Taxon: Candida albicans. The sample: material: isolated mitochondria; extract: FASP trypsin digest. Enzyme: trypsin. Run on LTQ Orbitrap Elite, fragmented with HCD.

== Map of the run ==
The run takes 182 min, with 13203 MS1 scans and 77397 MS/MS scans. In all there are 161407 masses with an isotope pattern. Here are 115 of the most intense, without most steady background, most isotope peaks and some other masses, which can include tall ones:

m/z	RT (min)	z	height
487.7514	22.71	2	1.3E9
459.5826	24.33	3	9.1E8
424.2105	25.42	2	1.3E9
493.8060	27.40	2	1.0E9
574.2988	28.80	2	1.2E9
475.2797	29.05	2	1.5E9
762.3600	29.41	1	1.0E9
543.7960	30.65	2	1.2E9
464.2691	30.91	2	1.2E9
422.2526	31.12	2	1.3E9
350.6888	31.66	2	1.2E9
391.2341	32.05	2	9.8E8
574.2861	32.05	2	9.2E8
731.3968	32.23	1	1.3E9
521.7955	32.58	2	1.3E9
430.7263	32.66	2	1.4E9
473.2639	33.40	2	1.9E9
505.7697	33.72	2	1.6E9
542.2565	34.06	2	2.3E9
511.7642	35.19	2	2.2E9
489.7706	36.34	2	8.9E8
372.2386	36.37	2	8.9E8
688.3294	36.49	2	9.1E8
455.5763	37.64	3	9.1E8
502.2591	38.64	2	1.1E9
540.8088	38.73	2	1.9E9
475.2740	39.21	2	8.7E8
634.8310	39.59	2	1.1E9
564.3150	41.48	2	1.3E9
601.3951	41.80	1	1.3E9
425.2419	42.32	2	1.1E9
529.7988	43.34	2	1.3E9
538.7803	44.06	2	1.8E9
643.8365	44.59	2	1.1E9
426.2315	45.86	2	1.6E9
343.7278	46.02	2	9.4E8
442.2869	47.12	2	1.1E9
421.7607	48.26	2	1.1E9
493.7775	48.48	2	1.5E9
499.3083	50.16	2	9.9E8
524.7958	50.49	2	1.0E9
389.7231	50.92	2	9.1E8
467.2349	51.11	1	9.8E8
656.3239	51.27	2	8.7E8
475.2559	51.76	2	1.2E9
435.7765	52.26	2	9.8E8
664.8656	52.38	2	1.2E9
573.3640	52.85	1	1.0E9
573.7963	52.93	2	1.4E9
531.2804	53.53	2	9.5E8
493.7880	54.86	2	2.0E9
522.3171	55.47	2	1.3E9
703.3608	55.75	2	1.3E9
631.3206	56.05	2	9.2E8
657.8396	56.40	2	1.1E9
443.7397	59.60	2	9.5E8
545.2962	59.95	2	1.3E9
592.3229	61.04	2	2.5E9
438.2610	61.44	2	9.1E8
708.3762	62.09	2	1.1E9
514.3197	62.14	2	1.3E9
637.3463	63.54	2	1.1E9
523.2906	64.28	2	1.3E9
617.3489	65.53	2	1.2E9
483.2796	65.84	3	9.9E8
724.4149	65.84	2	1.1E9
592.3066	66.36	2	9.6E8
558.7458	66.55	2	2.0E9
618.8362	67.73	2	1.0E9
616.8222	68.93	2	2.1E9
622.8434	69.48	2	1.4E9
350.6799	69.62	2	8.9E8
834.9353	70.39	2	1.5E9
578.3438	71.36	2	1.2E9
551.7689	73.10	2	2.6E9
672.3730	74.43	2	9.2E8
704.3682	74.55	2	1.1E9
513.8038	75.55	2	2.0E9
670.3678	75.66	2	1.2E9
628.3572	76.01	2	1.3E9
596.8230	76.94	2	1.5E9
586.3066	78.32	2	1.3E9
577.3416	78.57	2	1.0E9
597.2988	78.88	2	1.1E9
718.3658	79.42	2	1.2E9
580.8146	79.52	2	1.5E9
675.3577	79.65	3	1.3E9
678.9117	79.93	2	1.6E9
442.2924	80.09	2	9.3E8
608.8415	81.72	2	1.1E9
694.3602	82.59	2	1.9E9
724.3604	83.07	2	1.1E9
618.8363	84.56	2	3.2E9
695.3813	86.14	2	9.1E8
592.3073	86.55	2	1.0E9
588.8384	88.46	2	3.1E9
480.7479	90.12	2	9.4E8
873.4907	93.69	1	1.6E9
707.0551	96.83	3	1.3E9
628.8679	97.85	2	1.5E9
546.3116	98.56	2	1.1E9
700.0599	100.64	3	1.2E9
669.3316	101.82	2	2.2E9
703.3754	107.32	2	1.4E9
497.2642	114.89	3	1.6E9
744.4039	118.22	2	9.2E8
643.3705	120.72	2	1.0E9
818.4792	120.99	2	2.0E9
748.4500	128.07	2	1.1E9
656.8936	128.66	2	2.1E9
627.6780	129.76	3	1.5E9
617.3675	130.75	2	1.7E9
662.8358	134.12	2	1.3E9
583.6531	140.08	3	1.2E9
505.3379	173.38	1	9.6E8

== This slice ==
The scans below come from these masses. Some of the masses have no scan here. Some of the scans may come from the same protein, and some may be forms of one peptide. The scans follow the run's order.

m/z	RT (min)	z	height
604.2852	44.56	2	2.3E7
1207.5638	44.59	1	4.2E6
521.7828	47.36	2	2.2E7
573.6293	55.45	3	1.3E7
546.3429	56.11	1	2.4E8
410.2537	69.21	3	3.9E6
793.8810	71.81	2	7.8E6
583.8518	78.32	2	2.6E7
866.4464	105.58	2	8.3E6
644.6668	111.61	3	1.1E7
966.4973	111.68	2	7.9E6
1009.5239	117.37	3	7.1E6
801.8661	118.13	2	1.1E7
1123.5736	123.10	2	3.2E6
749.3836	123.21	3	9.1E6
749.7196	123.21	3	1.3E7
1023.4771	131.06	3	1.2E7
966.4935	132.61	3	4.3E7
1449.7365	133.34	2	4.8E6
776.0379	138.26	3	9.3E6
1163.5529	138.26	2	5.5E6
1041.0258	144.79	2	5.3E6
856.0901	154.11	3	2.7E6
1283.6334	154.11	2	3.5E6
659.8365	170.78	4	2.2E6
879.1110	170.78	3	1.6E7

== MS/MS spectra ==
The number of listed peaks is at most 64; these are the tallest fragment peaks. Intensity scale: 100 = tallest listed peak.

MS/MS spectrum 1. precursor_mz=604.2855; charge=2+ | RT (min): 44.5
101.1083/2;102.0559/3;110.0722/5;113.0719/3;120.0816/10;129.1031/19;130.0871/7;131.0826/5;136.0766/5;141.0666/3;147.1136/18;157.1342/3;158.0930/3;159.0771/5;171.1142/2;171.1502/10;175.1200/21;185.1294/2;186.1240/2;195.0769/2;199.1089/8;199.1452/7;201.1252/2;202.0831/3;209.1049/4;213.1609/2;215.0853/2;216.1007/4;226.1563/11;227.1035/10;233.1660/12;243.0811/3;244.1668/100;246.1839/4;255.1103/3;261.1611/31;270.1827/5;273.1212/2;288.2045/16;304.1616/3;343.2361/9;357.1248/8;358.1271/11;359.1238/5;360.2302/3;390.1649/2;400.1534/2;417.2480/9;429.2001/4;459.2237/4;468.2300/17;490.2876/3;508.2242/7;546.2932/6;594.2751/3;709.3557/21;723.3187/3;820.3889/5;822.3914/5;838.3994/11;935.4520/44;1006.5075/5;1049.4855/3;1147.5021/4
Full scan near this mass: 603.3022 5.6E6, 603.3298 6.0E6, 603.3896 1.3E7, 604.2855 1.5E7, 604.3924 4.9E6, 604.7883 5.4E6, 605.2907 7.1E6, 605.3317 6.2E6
Suggested sequence: ASNPEYELER, almost certain, 99%
From: P-type Na(+) transporter (FOB64_002173, A0A8H6C1D3)
What each peak is: y1 +R 175.1200, y2 +E 304.1616, y3 +L 417.2480, y4 +E 546.2932, y5 +Y 709.3557, y6 +E 838.3994, y7 +P 935.4520, y7^2 468.2300, b2 +AS 159.0771, b3 +N 273.1212, y1-17 158.0930, y6-18 820.3889, y7-18^2 459.2237, b2-18 141.0666, b3-18 255.1103, a2 131.0826, int(PEY) 390.1649, immonium E 102.0559, immonium Y 136.0766

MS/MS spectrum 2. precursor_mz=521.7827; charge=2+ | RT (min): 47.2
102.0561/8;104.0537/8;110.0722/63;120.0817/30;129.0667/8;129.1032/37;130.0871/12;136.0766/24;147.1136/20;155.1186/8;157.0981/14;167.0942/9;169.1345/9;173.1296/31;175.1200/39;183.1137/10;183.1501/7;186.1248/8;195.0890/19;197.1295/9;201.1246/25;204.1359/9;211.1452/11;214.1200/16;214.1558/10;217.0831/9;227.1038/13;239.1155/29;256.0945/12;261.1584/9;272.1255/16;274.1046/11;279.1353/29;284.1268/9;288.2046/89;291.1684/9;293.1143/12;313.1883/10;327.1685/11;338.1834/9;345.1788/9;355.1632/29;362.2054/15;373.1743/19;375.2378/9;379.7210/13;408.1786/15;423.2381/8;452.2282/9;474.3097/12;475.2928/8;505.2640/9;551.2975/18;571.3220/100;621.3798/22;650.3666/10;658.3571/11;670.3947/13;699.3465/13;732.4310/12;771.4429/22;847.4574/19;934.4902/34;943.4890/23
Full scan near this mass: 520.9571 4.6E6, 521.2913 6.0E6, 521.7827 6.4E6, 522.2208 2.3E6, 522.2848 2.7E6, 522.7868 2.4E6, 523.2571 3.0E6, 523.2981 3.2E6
Suggested sequence: VGDTVPADIR, more likely than not, 65%; else VGDTVPADLR, less likely, 35%
From: P-type Na(+) transporter (FOB64_002173, A0A8H6C1D3)
What each peak is, taking the likeliest candidate: y1 +R 175.1200, y2 +I 288.2046, y5 +PAD 571.3220, y6 +V 670.3947, y7 +T 771.4429, y9 +GD 943.4890, b2 +VG 157.0981, b3 +D 272.1255, b4 +T 373.1743, b4-18 355.1632, a2 129.1032, a4 345.1788, int(GDT-18) 256.0945, int(GDT) 274.1046, int(PAD) 284.1268
Probably mixed in: THVNVVVIGHVDSGK/3 at m/z 520.96, with y1 147.1136, y2 204.1359, b2 239.1155, y3 291.1684, b3 338.1834, b4 452.2282, y5 505.2640, b5 551.2975, b6 650.3666, y7 699.3465

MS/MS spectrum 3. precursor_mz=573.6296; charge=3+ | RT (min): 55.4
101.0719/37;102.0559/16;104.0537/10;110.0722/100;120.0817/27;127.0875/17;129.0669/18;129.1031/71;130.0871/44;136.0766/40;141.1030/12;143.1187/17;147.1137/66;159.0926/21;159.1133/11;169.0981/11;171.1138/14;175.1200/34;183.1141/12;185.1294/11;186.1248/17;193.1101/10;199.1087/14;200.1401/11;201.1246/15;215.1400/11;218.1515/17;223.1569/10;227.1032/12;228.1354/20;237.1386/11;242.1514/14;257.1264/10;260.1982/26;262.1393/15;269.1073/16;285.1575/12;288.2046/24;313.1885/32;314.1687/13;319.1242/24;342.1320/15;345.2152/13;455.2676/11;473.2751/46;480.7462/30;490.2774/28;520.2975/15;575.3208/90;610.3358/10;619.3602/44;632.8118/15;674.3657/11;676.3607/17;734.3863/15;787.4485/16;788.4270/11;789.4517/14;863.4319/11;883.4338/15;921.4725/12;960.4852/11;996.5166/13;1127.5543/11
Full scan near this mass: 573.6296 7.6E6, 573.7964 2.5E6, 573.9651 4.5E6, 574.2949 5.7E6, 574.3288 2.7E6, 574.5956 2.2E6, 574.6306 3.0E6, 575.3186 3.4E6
Suggested sequence: AGINVHMLTGDHPGTAK, almost certain, 99%
From: P-type Na(+) transporter (FOB64_002173, A0A8H6C1D3)
What each peak is: y1 +K 147.1137, y2 +A 218.1515, y5 +PGT 473.2751, y5^2 237.1386, y6 +H 610.3358, y9 +TGD 883.4338, y10 +L 996.5166, y11 +M 1127.5543, y12^2 +H 632.8118, b2 +AG 129.0669, b3 +I 242.1514, b5 +NV 455.2676, y1-18 129.1031, y1-17 130.0871, y2-18 200.1401, y2-17 201.1246, y5-18^2 228.1354, a2 101.0719, int(GIN) 285.1575, immonium M 104.0537, immonium H 110.0722

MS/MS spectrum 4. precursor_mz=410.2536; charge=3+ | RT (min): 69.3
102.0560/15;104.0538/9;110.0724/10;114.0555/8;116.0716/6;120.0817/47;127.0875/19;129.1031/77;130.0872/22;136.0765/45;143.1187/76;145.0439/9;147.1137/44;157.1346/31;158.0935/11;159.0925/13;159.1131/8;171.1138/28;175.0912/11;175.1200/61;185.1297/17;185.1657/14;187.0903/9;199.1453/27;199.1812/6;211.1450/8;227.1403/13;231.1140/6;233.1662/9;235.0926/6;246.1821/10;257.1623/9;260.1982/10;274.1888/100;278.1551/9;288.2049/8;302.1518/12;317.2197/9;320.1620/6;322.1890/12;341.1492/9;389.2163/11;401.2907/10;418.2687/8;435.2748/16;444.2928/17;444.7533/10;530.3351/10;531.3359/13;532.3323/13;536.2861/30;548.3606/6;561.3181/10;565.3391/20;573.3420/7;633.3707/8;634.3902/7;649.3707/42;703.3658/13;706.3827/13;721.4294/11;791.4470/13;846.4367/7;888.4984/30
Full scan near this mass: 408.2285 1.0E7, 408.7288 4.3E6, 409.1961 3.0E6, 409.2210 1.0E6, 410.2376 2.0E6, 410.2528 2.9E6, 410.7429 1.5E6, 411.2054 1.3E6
Suggested sequence: VLKPGGEILFR, almost certain, 99%
From: tRNA N(3)-methylcytidine methyltransferase (ABP140, Q59VY2)
What each peak is: y1 +R 175.1200, y2 +F 322.1890, y3 +L 435.2748, y4 +I 548.3606, y7 +GGE 791.4470, y8 +P 888.4984, y8^2 444.7533, y10^2 +LK 565.3391, y1-17 158.0935, y4-17 531.3359, b4-17^2 211.1450, a2 185.1657, int(PGGE) 341.1492, immonium E 102.0560, immonium F 120.0817

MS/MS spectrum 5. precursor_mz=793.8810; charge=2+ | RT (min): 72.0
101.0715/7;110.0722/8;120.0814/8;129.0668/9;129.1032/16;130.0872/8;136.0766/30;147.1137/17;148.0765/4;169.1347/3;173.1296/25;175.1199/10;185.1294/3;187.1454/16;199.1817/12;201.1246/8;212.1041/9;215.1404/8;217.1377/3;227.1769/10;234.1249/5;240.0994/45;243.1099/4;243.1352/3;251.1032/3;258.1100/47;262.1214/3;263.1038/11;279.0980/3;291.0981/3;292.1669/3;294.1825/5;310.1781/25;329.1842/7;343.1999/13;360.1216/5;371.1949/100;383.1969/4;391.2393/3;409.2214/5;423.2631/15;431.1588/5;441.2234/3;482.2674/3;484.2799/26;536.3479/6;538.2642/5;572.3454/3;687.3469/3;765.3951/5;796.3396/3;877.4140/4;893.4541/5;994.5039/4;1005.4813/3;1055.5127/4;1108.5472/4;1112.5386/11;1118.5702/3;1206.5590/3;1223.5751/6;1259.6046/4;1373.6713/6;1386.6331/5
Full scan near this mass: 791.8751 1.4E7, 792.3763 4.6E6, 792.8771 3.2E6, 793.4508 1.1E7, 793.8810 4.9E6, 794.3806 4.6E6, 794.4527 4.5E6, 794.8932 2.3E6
Suggested sequence: SIYDNTQNIEAYR, almost certain, 99%
From: P-type Na(+) transporter (FOB64_002173, A0A8H6C1D3)
What each peak is: y1 +R 175.1199, y3 +AY 409.2214, y4 +E 538.2642, y6 +NI 765.3951, y6^2 383.1969, y7 +Q 893.4541, y8 +T 994.5039, y9 +N 1108.5472, y10 +D 1223.5751, y11 +Y 1386.6331, b2 +SI 201.1246, y10-17 1206.5590, a2 173.1296, immonium Q 101.0715, immonium Y 136.0766

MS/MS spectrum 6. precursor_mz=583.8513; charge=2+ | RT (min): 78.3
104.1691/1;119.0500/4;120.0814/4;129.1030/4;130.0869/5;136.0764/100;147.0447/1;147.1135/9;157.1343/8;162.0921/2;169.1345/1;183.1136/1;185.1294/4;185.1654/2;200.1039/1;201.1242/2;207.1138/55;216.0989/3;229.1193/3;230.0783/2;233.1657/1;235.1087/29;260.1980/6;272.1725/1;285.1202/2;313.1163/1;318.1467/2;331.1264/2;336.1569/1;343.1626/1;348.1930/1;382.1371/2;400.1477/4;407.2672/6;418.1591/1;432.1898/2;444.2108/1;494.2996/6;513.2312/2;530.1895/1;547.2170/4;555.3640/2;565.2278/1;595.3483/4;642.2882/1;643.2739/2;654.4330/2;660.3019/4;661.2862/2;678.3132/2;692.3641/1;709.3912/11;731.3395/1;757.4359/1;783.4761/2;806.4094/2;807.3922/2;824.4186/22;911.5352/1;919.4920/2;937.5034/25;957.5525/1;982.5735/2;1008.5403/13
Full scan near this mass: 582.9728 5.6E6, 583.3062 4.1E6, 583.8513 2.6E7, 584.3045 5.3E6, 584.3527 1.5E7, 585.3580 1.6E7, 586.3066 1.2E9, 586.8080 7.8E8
Suggested sequence: AIAQEVGILPR, highly likely, 90%
From: P-type Na(+) transporter (FOB64_002173, A0A8H6C1D3)
What each peak is: y2 +PR 272.1725, y5 +GIL 555.3640, y6 +V 654.4330, y7 +E 783.4761, y8 +Q 911.5352, y9 +A 982.5735, b2 +AI 185.1294, a2 157.1343

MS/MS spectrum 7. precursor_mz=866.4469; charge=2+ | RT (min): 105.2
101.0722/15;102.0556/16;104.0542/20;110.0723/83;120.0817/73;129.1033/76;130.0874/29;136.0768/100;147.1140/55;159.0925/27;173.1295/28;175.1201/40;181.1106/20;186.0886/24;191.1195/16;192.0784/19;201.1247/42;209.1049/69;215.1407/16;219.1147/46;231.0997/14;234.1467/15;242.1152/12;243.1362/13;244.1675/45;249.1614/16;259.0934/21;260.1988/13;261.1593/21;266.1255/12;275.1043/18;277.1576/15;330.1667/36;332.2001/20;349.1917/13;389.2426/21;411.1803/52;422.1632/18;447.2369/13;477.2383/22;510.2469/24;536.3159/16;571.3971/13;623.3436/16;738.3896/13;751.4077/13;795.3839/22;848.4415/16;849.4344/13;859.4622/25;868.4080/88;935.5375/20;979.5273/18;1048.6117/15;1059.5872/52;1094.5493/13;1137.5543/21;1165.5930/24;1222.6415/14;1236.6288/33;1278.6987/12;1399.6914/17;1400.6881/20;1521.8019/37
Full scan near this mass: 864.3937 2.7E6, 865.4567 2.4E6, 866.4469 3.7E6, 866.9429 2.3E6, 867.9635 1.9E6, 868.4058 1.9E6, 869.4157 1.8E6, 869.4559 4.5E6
Suggested sequence: AHGDATEIAIQVFTTR isolated at M+2, highly likely, 90%
From: P-type Na(+) transporter (FOB64_002173, A0A8H6C1D3)
What each peak is: y1 +R 175.1201, y5 623.3436, y6 +Q 751.4077, y8 +AI 935.5375, y9 +I 1048.6117, y11 +TE 1278.6987, y14 +GDA 1521.8019, b2 +AH 209.1049, b3 +G 266.1255, a2 181.1106, immonium Q 101.0722, immonium E 102.0556, immonium H 110.0723, immonium F 120.0817

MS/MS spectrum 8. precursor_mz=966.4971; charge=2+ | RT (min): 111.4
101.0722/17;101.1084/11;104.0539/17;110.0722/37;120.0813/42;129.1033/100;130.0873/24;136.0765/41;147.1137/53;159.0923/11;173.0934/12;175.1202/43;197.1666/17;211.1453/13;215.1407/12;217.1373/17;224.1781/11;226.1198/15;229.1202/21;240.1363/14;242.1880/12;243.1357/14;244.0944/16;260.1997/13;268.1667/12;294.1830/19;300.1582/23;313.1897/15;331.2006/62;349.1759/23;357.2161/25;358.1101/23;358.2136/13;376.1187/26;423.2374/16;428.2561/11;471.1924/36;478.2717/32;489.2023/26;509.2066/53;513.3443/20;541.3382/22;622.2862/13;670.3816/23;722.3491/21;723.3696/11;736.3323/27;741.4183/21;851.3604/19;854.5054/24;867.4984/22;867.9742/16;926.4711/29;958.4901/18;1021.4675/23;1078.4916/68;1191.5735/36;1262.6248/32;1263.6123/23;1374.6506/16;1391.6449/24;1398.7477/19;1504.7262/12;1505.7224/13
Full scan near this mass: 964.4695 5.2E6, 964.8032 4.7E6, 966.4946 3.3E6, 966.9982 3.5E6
Suggested sequence: KLDALEALGGIDNIC[+57.0215]SDK, almost certain, 99%
From: P-type Na(+) transporter (FOB64_002173, A0A8H6C1D3)
What each peak is: y1 +K 147.1137, y3 +SD 349.1759, y4 +C[+57.0215] 509.2066, y5 +I 622.2862, y6 +N 736.3323, y7 +D 851.3604, y9 +GI 1021.4675, y10 +G 1078.4916, y11 +L 1191.5735, y12 +A 1262.6248, y13 +E 1391.6449, y14 +L 1504.7262, b2 +KL 242.1880, b3 +D 357.2161, b4 +A 428.2561, b5 +L 541.3382, b6 +E 670.3816, b7 +A 741.4183, b8 +L 854.5054, y1-18 129.1033, y1-17 130.0873, b2-18 224.1781, a1 101.1084, a5 513.3443, int(LDA) 300.1582, y14 iso1 1505.7224

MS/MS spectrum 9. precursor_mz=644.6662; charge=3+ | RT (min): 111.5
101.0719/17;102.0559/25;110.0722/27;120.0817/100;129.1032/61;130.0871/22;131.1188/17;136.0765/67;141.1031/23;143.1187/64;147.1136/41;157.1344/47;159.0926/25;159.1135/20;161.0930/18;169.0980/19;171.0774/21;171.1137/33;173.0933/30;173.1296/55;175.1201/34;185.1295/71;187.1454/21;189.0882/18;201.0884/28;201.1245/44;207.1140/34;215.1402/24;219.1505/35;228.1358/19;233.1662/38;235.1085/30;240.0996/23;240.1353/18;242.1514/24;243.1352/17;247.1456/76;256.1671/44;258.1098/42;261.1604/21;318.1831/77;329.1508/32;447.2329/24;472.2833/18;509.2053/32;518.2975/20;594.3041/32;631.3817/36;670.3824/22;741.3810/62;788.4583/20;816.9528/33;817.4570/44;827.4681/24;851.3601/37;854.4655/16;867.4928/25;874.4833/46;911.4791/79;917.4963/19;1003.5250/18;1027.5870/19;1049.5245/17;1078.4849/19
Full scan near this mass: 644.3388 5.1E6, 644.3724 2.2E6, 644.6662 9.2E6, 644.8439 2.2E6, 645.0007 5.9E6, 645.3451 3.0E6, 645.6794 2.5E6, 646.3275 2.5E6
Same neutral mass as scan 8, at another charge and at about the same time. The peaks in common include scan 8's b6, y1, y4, y7 and y10.
Suggested sequence: KLDALEALGGIDNIC[+57.0215]SDK, highly likely, 90%
From: P-type Na(+) transporter (FOB64_002173, A0A8H6C1D3)
What each peak is: y1 +K 147.1136, y4 +C[+57.0215]SD 509.2053, y7 +DNI 851.3601, y10 +GGI 1078.4849, b6 670.3824, y1-18 129.1032, y1-17 130.0871, immonium E 102.0559

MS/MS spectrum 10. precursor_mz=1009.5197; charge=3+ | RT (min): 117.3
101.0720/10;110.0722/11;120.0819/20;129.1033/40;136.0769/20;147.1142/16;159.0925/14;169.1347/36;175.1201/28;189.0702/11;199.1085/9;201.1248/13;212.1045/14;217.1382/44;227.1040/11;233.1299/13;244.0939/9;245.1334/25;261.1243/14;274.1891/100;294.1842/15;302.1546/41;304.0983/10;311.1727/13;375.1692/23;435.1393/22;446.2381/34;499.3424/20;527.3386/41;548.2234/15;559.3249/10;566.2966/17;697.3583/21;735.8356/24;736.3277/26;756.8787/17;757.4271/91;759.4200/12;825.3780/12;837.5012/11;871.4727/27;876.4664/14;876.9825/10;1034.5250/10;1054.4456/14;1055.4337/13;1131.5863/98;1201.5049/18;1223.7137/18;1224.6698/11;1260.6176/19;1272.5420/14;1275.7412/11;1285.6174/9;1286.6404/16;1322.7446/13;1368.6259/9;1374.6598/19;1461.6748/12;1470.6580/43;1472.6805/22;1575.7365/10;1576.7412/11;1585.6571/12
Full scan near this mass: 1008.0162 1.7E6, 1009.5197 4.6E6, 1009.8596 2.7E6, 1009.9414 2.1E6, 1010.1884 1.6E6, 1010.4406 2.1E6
Suggested sequence: KVWLPNVGTLDVQN[+0.9840]SNEPYNPTIGDVR, less likely, 35%; else KVWLPNVGTLDVQNSNEPYNPTIGDVR isolated at M+1, less likely, 35%; else KVWLPNVGTLDVQ[+0.9840]NSNEPYNPTIGDVR, less likely, 10%; else KVWLPNVGTLDVQNSN[+0.9840]EPYNPTIGDVR, less likely, 5%; else another sequence or form, less likely, 15%
From: P-type Na(+) transporter (FOB64_002173, A0A8H6C1D3)
What each peak is, taking the likeliest candidate: y1 +R 175.1201, y2 +V 274.1891, y4 +GD 446.2381, y5 +I 559.3249, y7 +PT 757.4271, y8 +N 871.4727, y9 +Y 1034.5250, y10 +P 1131.5863, y10^2 566.2966, y11 +E 1260.6176, y12 +N 1374.6598, y14 +N[+0.9840]S 1576.7412, b4 527.3386, b7 +PNV 837.5012, b12 1322.7446, a4 499.3424, int(PT) 199.1085, int(PN) 212.1045, int(EP) 227.1040, int(PY-28) 233.1299, int(QN[+0.9840]) 244.0939, int(PY) 261.1243, int(PNV) 311.1727, int(PYN) 375.1692, immonium Q 101.0720, immonium Y 136.0769, immonium W 159.0925

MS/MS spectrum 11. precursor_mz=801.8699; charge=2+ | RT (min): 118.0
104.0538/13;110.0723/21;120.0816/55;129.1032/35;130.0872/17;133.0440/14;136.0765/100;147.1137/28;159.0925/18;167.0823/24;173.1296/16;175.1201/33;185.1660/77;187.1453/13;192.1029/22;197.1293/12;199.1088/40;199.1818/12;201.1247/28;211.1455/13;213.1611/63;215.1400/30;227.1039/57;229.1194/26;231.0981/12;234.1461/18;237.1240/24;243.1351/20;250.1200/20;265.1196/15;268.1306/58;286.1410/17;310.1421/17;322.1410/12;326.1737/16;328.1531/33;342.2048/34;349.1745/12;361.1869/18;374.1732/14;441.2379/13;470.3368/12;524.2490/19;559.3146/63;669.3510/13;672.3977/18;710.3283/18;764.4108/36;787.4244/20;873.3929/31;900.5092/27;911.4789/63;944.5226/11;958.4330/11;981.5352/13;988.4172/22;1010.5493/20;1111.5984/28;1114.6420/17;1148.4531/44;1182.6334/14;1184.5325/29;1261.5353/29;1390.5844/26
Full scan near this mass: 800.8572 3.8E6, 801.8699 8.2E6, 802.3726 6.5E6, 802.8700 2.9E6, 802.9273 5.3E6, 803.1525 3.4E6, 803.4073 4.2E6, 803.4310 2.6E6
Suggested sequence: VLELC[+57.0215]DYWYGER, almost certain, 99%
From: P-type Na(+) transporter (FOB64_002173, A0A8H6C1D3)
What each peak is: y1 +R 175.1201, y3 +GE 361.1869, y4 +Y 524.2490, y5 +W 710.3283, y6 +Y 873.3929, y7 +D 988.4172, y8 +C[+57.0215] 1148.4531, y9 +L 1261.5353, y10 +E 1390.5844, b2 +VL 213.1611, b3 +E 342.2048, a2 185.1660, immonium C(cam) 133.0440, immonium Y 136.0765, immonium W 159.0925

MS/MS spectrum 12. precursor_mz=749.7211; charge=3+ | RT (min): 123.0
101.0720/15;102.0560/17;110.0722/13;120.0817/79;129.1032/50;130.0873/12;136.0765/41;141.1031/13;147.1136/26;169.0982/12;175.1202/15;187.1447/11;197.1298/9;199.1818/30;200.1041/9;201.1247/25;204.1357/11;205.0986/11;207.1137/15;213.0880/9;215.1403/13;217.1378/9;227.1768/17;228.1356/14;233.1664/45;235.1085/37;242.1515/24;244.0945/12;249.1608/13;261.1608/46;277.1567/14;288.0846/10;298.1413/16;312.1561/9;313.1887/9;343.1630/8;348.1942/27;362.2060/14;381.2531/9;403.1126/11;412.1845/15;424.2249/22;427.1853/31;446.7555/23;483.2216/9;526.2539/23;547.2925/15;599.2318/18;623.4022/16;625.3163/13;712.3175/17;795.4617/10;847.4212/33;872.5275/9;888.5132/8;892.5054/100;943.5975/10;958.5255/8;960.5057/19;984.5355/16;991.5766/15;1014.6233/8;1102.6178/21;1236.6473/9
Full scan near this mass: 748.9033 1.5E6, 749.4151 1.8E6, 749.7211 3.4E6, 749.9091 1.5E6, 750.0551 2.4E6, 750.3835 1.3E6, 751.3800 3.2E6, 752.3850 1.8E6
Suggested sequence: N[+0.9840]GDDLTIPAEEVVPGDIVHVR isolated at M+1, highly likely, 85%; else another sequence or form, less likely, 15%
From: P-type Na(+) transporter (FOB64_002173, A0A8H6C1D3)
What each peak is: y1 +R 175.1202, y5 623.4022, y8 +PGD 892.5054, y8^2 446.7555, y9 +V 991.5766, b3 +N[+0.9840]GD 288.0846, b4 +D 403.1126, b6-18 599.2318, b7-18 712.3175, immonium E 102.0560, immonium H 110.0722

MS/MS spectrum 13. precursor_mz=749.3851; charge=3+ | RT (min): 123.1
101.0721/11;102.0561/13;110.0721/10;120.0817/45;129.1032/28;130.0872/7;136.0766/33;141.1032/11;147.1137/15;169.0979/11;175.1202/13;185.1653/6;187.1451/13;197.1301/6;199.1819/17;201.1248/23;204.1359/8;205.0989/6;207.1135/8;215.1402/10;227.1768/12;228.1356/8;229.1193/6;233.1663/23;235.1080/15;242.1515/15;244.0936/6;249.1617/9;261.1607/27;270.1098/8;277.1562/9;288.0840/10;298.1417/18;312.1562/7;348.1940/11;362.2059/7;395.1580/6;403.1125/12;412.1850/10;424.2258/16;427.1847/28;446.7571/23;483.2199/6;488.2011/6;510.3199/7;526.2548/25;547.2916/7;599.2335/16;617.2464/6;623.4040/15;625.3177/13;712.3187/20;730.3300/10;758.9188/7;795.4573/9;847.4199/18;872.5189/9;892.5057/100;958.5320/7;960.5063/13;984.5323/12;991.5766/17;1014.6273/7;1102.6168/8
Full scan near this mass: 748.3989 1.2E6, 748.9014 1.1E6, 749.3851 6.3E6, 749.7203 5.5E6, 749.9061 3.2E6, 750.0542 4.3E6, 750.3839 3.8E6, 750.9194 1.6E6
Suggested sequence: N[+0.9840]GDDLTIPAEEVVPGDIVHVR, almost certain, 98%
From: P-type Na(+) transporter (FOB64_002173, A0A8H6C1D3)
What each peak is: y1 +R 175.1202, y4 +VHV 510.3199, y5 +I 623.4040, y7 +GD 795.4573, y8 +P 892.5057, y8^2 446.7571, y9 +V 991.5766, y14^2 758.9188, b3 +N[+0.9840]GD 288.0840, b4 +D 403.1125, b6 +LT 617.2464, b7 +I 730.3300, b6-18 599.2335, b7-18 712.3187, int(PGD) 270.1098, int(PAE) 298.1417, int(PAEE) 427.1847, int(PAEEV) 526.2548, immonium E 102.0561, immonium H 110.0721

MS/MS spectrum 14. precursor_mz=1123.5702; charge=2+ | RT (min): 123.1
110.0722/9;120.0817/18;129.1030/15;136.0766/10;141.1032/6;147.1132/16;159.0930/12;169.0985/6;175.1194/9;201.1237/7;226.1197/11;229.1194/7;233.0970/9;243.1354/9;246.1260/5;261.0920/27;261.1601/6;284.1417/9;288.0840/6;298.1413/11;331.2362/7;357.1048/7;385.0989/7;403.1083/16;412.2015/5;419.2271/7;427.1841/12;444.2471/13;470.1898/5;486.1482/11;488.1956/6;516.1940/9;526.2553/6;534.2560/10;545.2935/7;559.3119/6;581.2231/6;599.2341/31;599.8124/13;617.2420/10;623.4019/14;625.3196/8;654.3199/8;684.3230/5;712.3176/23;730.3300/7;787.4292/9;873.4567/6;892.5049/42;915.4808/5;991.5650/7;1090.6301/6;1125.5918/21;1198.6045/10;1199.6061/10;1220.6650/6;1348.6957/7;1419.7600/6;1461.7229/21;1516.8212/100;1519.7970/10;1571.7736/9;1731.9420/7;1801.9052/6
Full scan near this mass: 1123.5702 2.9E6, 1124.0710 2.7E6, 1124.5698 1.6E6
Same neutral mass as scan 13, at another charge and at about the same time. Shared peaks include scan 13's b3, b4, b6, b7, y1, y5, y8 and y9.
Suggested sequence: N[+0.9840]GDDLTIPAEEVVPGDIVHVR, almost certain, 98%
From: P-type Na(+) transporter (FOB64_002173, A0A8H6C1D3)
What each peak is: y1 +R 175.1194, y5 623.4019, y8 +PGD 892.5049, y9 +V 991.5650, y10 +V 1090.6301, y12 +EE 1348.6957, y13 +A 1419.7600, y14 +P 1516.8212, b3 +N[+0.9840]GD 288.0840, b4 +D 403.1083, b5 +L 516.1940, b6 +T 617.2420, b7 +I 730.3300, b4-18 385.0989, b6-18 599.2341, b7-18 712.3176, a5 488.1956, int(PA-28) 141.1032, int(PA) 169.0985, int(DL-28) 201.1237, int(DL) 229.1194, int(PAE) 298.1413, int(PAEE) 427.1841, int(PAEEV) 526.2553, int(PAEEVV) 625.3196, immonium H 110.0722

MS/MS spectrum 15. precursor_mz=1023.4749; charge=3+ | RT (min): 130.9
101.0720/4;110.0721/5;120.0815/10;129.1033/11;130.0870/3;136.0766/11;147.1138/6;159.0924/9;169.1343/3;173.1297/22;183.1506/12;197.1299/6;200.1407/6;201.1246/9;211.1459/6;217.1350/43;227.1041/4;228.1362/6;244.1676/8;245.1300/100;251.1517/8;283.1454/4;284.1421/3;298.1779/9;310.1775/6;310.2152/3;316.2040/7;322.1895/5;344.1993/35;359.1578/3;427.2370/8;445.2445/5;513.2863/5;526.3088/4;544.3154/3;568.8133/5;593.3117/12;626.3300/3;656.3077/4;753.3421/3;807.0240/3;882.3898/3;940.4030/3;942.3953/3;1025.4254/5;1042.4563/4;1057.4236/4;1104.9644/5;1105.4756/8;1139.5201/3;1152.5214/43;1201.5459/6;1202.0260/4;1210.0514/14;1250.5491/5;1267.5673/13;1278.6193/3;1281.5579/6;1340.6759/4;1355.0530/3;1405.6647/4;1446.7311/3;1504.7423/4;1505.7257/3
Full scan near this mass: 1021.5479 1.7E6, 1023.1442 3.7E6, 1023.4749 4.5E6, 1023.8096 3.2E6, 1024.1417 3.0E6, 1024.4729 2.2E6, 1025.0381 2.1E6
Suggested sequence: none found

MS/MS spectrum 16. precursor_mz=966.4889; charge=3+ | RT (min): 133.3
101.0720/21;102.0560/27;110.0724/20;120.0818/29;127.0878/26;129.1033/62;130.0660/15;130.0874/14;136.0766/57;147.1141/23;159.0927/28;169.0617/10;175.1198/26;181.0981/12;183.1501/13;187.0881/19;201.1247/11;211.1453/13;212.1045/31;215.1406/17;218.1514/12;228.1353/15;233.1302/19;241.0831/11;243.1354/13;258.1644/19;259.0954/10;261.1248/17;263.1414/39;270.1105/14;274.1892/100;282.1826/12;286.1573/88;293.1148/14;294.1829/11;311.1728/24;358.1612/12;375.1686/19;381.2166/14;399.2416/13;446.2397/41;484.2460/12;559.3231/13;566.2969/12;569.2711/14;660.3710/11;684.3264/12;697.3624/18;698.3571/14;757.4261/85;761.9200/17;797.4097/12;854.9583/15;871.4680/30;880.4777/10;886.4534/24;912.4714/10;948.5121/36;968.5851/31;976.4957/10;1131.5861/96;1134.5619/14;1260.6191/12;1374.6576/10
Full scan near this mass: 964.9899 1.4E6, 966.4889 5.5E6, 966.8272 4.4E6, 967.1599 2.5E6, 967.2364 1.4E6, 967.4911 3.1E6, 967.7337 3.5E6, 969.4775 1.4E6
Suggested sequence: VWLPNVGTLDVQNSNEPYNPTIGDVR, highly likely, 90%
From: P-type Na(+) transporter (FOB64_002173, A0A8H6C1D3)
What each peak is: y1 +R 175.1198, y2 +V 274.1892, y4 +GD 446.2397, y5 +I 559.3231, y6 +T 660.3710, y7 +P 757.4261, y8 +N 871.4680, y10 +PY 1131.5861, y10^2 566.2969, y11 +E 1260.6191, b2 +VW 286.1573, b3 +L 399.2416, a2 258.1644, int(LP-28) 183.1501, int(LP) 211.1453, int(PN) 212.1045, int(TL) 215.1406, int(VQ) 228.1353, int(PY-28) 233.1302, int(PY) 261.1248, int(PNV) 311.1728, int(PYN) 375.1686, int(PTIGD) 484.2460, immonium Q 101.0720, immonium E 102.0560, immonium Y 136.0766, immonium W 159.0927

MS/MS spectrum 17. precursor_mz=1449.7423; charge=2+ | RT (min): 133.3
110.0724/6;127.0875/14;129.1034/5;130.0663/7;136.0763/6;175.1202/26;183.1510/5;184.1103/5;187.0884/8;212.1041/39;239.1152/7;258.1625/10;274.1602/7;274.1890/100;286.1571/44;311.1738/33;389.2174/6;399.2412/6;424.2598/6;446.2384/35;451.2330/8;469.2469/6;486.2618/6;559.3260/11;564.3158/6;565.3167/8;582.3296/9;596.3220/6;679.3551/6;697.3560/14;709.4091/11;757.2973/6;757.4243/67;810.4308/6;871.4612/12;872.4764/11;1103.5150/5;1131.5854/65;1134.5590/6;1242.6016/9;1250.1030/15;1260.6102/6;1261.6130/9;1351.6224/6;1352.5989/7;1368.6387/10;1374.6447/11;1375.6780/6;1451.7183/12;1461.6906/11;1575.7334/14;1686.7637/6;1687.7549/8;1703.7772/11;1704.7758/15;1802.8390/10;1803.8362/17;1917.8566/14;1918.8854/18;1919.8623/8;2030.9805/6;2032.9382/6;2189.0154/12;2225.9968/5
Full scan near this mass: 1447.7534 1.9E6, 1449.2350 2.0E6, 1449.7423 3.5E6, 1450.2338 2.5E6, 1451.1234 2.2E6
Suggested sequence: VWLPNVGTLDVQ[+0.9840]NSNEPYNPTIGDVR, about even, 45%; else VWLPNVGTLDVQNSNEPYNPTIGDVR isolated at M+1, about even, 40%; else another sequence or form, less likely, 15%
From: P-type Na(+) transporter (FOB64_002173, A0A8H6C1D3)
What each peak is, taking the likeliest candidate: y1 +R 175.1202, y2 +V 274.1890, y3 +D 389.2174, y4 +G 446.2384, y5 +I 559.3260, y7 +PT 757.4243, y8 +N 871.4612, y10 +PY 1131.5854, y11 +E 1260.6102, y13 +SN 1461.6906, y14 +N 1575.7334, y15 +Q[+0.9840] 1704.7758, y16 +V 1803.8362, y17 +D 1918.8854, b2 +VW 286.1571, b3 +L 399.2412, b6 +PNV 709.4091, y11-18 1242.6016, y15-18 1686.7637, y15-17 1687.7549, a2 258.1625, int(PN-28) 184.1103, int(PN) 212.1041, int(PNV) 311.1738, int(LPNV) 424.2598, int(PNVGTL) 582.3296, immonium Y 136.0763, y11 iso1 1261.6130

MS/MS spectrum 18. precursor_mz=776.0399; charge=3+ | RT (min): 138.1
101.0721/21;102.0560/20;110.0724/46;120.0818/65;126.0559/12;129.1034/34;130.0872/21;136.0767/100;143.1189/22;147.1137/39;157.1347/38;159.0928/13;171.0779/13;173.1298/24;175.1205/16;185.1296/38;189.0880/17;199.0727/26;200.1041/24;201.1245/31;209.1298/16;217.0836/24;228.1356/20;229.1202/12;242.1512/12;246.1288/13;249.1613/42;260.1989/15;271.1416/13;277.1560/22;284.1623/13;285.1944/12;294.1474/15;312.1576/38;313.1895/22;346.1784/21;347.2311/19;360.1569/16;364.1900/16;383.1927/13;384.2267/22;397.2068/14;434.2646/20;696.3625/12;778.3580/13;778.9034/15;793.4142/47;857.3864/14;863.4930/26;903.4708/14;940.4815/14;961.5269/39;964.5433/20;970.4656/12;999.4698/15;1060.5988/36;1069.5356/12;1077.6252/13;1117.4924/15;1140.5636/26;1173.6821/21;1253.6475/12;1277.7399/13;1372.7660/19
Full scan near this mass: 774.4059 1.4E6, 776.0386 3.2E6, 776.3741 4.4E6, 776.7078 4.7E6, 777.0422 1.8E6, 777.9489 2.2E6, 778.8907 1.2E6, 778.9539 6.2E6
Suggested sequence: ESIAQDYEHLAEFPFDSSIK, almost certain, 99%
From: P-type Na(+) transporter (FOB64_002173, A0A8H6C1D3)
What each peak is: y1 +K 147.1137, y2 +I 260.1989, y3 +S 347.2311, y4 +S 434.2646, y6 +FD 696.3625, y7 +P 793.4142, y7^2 397.2068, y8 +F 940.4815, y9 +E 1069.5356, y10 +A 1140.5636, y11 +L 1253.6475, b2 +ES 217.0836, y1-18 129.1034, y1-17 130.0872, b2-18 199.0727, b3-18 312.1576, b4-18 383.1927, a1 102.0560, a2 189.0880, int(IA-28) 157.1347, int(SI-28) 173.1298, int(IA) 185.1296, int(AQ) 200.1041, int(SI) 201.1245, int(IAQ) 313.1895, int(PFD) 360.1569, immonium Q 101.0721, immonium H 110.0724, immonium F 120.0818, immonium Y 136.0767

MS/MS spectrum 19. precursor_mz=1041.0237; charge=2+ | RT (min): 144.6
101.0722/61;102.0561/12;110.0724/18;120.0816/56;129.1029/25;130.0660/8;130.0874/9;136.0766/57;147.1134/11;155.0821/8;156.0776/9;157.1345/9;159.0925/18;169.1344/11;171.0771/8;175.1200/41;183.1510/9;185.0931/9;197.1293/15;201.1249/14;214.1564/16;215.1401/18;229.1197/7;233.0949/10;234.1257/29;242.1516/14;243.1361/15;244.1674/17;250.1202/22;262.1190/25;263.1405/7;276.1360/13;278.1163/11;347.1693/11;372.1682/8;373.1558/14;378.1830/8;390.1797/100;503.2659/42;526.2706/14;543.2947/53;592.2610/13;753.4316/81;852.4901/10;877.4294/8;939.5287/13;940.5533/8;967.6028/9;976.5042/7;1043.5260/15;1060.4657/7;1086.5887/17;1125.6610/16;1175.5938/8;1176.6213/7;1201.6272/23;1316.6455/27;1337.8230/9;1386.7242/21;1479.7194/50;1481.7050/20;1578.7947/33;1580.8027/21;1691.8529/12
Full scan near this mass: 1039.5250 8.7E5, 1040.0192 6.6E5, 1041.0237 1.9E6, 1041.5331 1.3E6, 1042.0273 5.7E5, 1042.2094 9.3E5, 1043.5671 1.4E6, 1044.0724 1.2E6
Suggested sequence: NFQIVYDDFSVPIPVGDR, almost certain, 99%
From: P-type Na(+) transporter (FOB64_002173, A0A8H6C1D3)
What each peak is: y1 +R 175.1200, y3 +GD 347.1693, y5 +PV 543.2947, y7 +PI 753.4316, y8 +V 852.4901, y9 +S 939.5287, y10 +F 1086.5887, y11 +D 1201.6272, y12 +D 1316.6455, y13 +Y 1479.7194, y14 +V 1578.7947, y15 +I 1691.8529, b2 +NF 262.1190, b3 +Q 390.1797, b4 +I 503.2659, y5-17 526.2706, b3-18 372.1682, b3-17 373.1558, a2 234.1257, int(VP-28) 169.1344, int(VP) 197.1293, int(QI-28) 214.1564, int(QI) 242.1516, int(VY) 263.1405, int(FQ) 276.1360, immonium Q 101.0722, immonium F 120.0816, immonium Y 136.0766

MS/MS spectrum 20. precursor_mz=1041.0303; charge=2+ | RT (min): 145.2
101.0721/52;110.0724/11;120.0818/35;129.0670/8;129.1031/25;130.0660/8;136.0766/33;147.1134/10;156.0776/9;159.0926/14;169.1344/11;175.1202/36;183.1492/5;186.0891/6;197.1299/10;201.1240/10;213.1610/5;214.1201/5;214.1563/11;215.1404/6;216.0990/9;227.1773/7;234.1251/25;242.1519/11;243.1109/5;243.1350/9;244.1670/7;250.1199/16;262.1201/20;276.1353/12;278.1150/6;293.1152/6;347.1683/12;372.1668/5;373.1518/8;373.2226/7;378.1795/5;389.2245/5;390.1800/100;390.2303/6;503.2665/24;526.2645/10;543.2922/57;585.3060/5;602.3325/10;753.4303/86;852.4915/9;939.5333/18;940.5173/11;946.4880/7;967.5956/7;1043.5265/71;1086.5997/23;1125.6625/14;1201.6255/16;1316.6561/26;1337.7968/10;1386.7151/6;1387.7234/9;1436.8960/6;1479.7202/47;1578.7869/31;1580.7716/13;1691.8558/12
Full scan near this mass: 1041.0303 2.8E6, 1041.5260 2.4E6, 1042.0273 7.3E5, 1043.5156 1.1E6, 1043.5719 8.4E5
The same precursor as scan 19. Recurring here: that scan's y7, y8, y9, y10, y11, y12, y13 and y14.
Suggested sequence: NFQIVYDDFSVPIPVGDR, almost certain, 99%
From: P-type Na(+) transporter (FOB64_002173, A0A8H6C1D3)
What each peak is: y1 +R 175.1202, y3 +GD 347.1683, y5 +PV 543.2922, y7 +PI 753.4303, y8 +V 852.4915, y9 +S 939.5333, y10 +F 1086.5997, y11 +D 1201.6255, y12 +D 1316.6561, y13 +Y 1479.7202, y14 +V 1578.7869, b2 +NF 262.1201, b3 +Q 390.1800, b4 +I 503.2665, b5 +V 602.3325, y5-17 526.2645, b3-18 372.1668, b3-17 373.1518, b5-17 585.3060, a2 234.1251, int(VP-28) 169.1344, int(VP) 197.1299, int(IV) 213.1610, int(QI-28) 214.1563, int(QI) 242.1519, int(FQ) 276.1353, immonium Q 101.0721, immonium F 120.0818, immonium Y 136.0766

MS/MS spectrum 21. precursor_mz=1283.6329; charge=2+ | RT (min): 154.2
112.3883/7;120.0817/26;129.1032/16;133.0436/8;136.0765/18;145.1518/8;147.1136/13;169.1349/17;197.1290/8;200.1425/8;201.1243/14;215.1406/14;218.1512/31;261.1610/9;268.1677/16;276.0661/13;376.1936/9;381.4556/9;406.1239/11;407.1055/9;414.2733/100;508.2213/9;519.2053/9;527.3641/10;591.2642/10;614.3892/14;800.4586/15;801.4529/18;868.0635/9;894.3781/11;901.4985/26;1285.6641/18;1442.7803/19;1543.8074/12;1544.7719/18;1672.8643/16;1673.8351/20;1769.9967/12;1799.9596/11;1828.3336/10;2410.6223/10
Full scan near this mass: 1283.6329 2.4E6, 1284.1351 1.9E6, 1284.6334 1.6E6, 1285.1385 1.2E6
Suggested sequence: LFDC[+57.0215]MNLETDEALLTGESLPVAK, almost certain, 99%
From: P-type Na(+) transporter (FOB64_002173, A0A8H6C1D3)
What each peak is: y1 +K 147.1136, y2 +A 218.1512, y4 +PV 414.2733, y5 +L 527.3641, y6 +S 614.3892, y8 +GE 800.4586, y9 +T 901.4985, y14 1442.7803, y15 +T 1543.8074, y16 +E 1672.8643, b2 +LF 261.1610, b3 +D 376.1936, b7 894.3781, y1-18 129.1032, y2-18 200.1425, y2-17 201.1243, int(PV-28) 169.1349, int(PV) 197.1290, int(LT) 215.1406, int(PVA) 268.1677, int(DC[+57.0215]) 276.0661, int(C[+57.0215]MN) 406.1239, int(DC[+57.0215]M) 407.1055, int(C[+57.0215]MNL) 519.2053, immonium F 120.0817, immonium C(cam) 133.0436

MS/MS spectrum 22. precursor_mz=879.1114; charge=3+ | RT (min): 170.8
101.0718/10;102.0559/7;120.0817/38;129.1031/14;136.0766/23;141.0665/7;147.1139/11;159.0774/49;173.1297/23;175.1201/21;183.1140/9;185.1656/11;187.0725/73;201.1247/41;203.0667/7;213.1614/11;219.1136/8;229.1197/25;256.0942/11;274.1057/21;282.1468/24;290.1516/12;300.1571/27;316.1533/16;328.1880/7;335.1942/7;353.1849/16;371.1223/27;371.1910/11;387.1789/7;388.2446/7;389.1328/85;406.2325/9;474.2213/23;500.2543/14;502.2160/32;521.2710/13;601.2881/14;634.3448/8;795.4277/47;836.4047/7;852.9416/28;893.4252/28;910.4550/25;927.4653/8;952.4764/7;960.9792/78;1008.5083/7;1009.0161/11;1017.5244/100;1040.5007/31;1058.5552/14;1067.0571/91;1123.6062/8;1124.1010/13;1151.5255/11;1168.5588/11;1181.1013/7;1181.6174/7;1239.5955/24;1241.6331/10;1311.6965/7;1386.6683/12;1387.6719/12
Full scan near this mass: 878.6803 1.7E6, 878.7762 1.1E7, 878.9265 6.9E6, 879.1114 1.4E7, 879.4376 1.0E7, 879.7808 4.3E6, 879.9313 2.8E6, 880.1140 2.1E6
Suggested sequence: DASDIVLTDDNFASILNAIEEGRR isolated at M+1, highly likely, 90%
From: P-type Na(+) transporter (FOB64_002173, A0A8H6C1D3)
What each peak is: y1 +R 175.1201, y3 +GR 388.2446, y14^2 795.4277, y15^2 +D 852.9416, y16^2 +D 910.4550, y17^2 +T 960.9792, y18^2 +L 1017.5244, y19^2 +V 1067.0571, y20^2 +I 1123.6062, b2 +DA 187.0725, b3 +S 274.1057, b4 +D 389.1328, b5 +I 502.2160, b6 +V 601.2881, y8-17 927.4653, y18-18^2 1008.5083, y18-17^2 1009.0161, b3-18 256.0942, b4-18 371.1223, a2 159.0774, a5 474.2213, int(SI-28) 173.1297, int(SI-18) 183.1140, int(IV-28) 185.1656, int(SI) 201.1247, int(SD) 203.0667, int(IV) 213.1614, int(FA) 219.1136, int(DI) 229.1197, int(SDI) 316.1533, int(DIV) 328.1880, immonium E 102.0559, immonium F 120.0817, y20^2 iso1 1124.1010

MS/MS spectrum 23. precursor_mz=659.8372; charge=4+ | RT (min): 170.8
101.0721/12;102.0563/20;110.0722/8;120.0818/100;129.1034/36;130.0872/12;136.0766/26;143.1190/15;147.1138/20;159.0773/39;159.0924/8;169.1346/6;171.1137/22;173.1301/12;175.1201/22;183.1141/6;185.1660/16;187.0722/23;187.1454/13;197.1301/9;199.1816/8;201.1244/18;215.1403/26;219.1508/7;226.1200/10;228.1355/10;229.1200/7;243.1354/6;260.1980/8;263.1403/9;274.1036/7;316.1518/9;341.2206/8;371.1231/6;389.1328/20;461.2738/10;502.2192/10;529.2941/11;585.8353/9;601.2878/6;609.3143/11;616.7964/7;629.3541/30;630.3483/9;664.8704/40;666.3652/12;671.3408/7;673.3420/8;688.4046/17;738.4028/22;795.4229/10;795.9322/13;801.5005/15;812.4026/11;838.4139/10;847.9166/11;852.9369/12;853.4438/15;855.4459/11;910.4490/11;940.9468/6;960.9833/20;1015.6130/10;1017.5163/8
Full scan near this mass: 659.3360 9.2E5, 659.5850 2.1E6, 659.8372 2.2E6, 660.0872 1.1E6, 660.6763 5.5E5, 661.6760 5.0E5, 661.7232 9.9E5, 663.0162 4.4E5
Suggested sequence: DASDIVLTDDNFASILNAIEEGRR isolated at M+2, almost certain, 99%
From: P-type Na(+) transporter (FOB64_002173, A0A8H6C1D3)
What each peak is: y1 +R 175.1201, y3^3 +GR 130.0872, y9^2 529.2941, y10^2 +I 585.8353, y11^2 +S 629.3541, y12^2 +A 664.8704, y13^2 +F 738.4028, y14^2 +N 795.4229, y15^2 +D 852.9369, y16^2 +D 910.4490, y17^2 +T 960.9833, y18^2 +L 1017.5163, b2 +DA 187.0722, b3 +S 274.1036, b4 +D 389.1328, b5 +I 502.2192, b6 +V 601.2878, b4-18 371.1231, a2 159.0773, int(SI-28) 173.1301, int(SI-18) 183.1141, int(LT-28) 187.1454, int(LT-18) 197.1301, int(SI) 201.1244, int(LT) 215.1403, int(LN) 228.1355, int(DI) 229.1200, int(IE) 243.1354, int(SDI) 316.1518, int(ILN) 341.2206, immonium E 102.0563, immonium F 120.0818, y15^2 iso1 853.4438

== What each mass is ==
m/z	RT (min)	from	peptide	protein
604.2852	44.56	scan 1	ASNPEYELER	P-type Na(+) transporter (A0A8H6C1D3)
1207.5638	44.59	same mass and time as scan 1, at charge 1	ASNPEYELER	P-type Na(+) transporter (A0A8H6C1D3)
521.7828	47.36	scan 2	VGDTVPADIR (I or L uncertain)	P-type Na(+) transporter (A0A8H6C1D3)
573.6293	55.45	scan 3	AGINVHMLTGDHPGTAK	P-type Na(+) transporter (A0A8H6C1D3)
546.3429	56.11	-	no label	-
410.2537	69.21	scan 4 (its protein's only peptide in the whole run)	VLKPGGEILFR	ABP140 (rests on one peptide)
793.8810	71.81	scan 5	SIYDNTQNIEAYR	P-type Na(+) transporter (A0A8H6C1D3)
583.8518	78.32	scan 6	AIAQEVGILPR	P-type Na(+) transporter (A0A8H6C1D3)
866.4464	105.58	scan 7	AHGDATEIAIQVFTTR isolated at M+2	P-type Na(+) transporter (A0A8H6C1D3)
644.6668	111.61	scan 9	KLDALEALGGIDNIC[+57.0215]SDK	P-type Na(+) transporter (A0A8H6C1D3)
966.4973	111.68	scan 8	KLDALEALGGIDNIC[+57.0215]SDK	P-type Na(+) transporter (A0A8H6C1D3)
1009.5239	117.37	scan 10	KVWLPNVGTLDVQN[+0.9840]SNEPYNPTIGDVR (uncertain)	P-type Na(+) transporter (A0A8H6C1D3)
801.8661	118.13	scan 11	VLELC[+57.0215]DYWYGER	P-type Na(+) transporter (A0A8H6C1D3)
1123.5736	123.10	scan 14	N[+0.9840]GDDLTIPAEEVVPGDIVHVR	P-type Na(+) transporter (A0A8H6C1D3)
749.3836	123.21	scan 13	N[+0.9840]GDDLTIPAEEVVPGDIVHVR	P-type Na(+) transporter (A0A8H6C1D3)
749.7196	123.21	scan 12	N[+0.9840]GDDLTIPAEEVVPGDIVHVR isolated at M+1	P-type Na(+) transporter (A0A8H6C1D3)
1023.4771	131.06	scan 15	no label	-
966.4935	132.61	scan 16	VWLPNVGTLDVQNSNEPYNPTIGDVR	P-type Na(+) transporter (A0A8H6C1D3)
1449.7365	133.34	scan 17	VWLPNVGTLDVQ[+0.9840]NSNEPYNPTIGDVR (uncertain)	P-type Na(+) transporter (A0A8H6C1D3)
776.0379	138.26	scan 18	ESIAQDYEHLAEFPFDSSIK	P-type Na(+) transporter (A0A8H6C1D3)
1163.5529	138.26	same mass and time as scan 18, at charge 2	ESIAQDYEHLAEFPFDSSIK	P-type Na(+) transporter (A0A8H6C1D3)
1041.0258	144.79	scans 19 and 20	NFQIVYDDFSVPIPVGDR	P-type Na(+) transporter (A0A8H6C1D3)
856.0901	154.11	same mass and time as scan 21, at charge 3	LFDC[+57.0215]MNLETDEALLTGESLPVAK	P-type Na(+) transporter (A0A8H6C1D3)
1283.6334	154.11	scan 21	LFDC[+57.0215]MNLETDEALLTGESLPVAK	P-type Na(+) transporter (A0A8H6C1D3)
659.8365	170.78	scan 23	DASDIVLTDDNFASILNAIEEGRR isolated at M+2	P-type Na(+) transporter (A0A8H6C1D3)
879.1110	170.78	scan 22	DASDIVLTDDNFASILNAIEEGRR isolated at M+1	P-type Na(+) transporter (A0A8H6C1D3)

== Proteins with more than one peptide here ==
- Scans 1, 2, 3, 5, 6, 7, 8, 9, 10, 11, 12, 13, 14, 16, 17, 18, 19, 20, 21, 22 and 23: 15 peptides of P-type Na(+) transporter (FOB64_002173, A0A8H6C1D3). These scans cover residues 35-47, 163-234, 390-407, 420-446, 506-521, 527-546, 569-580, 664-691, 783-806 and 1044-1053 of its 1072 residues.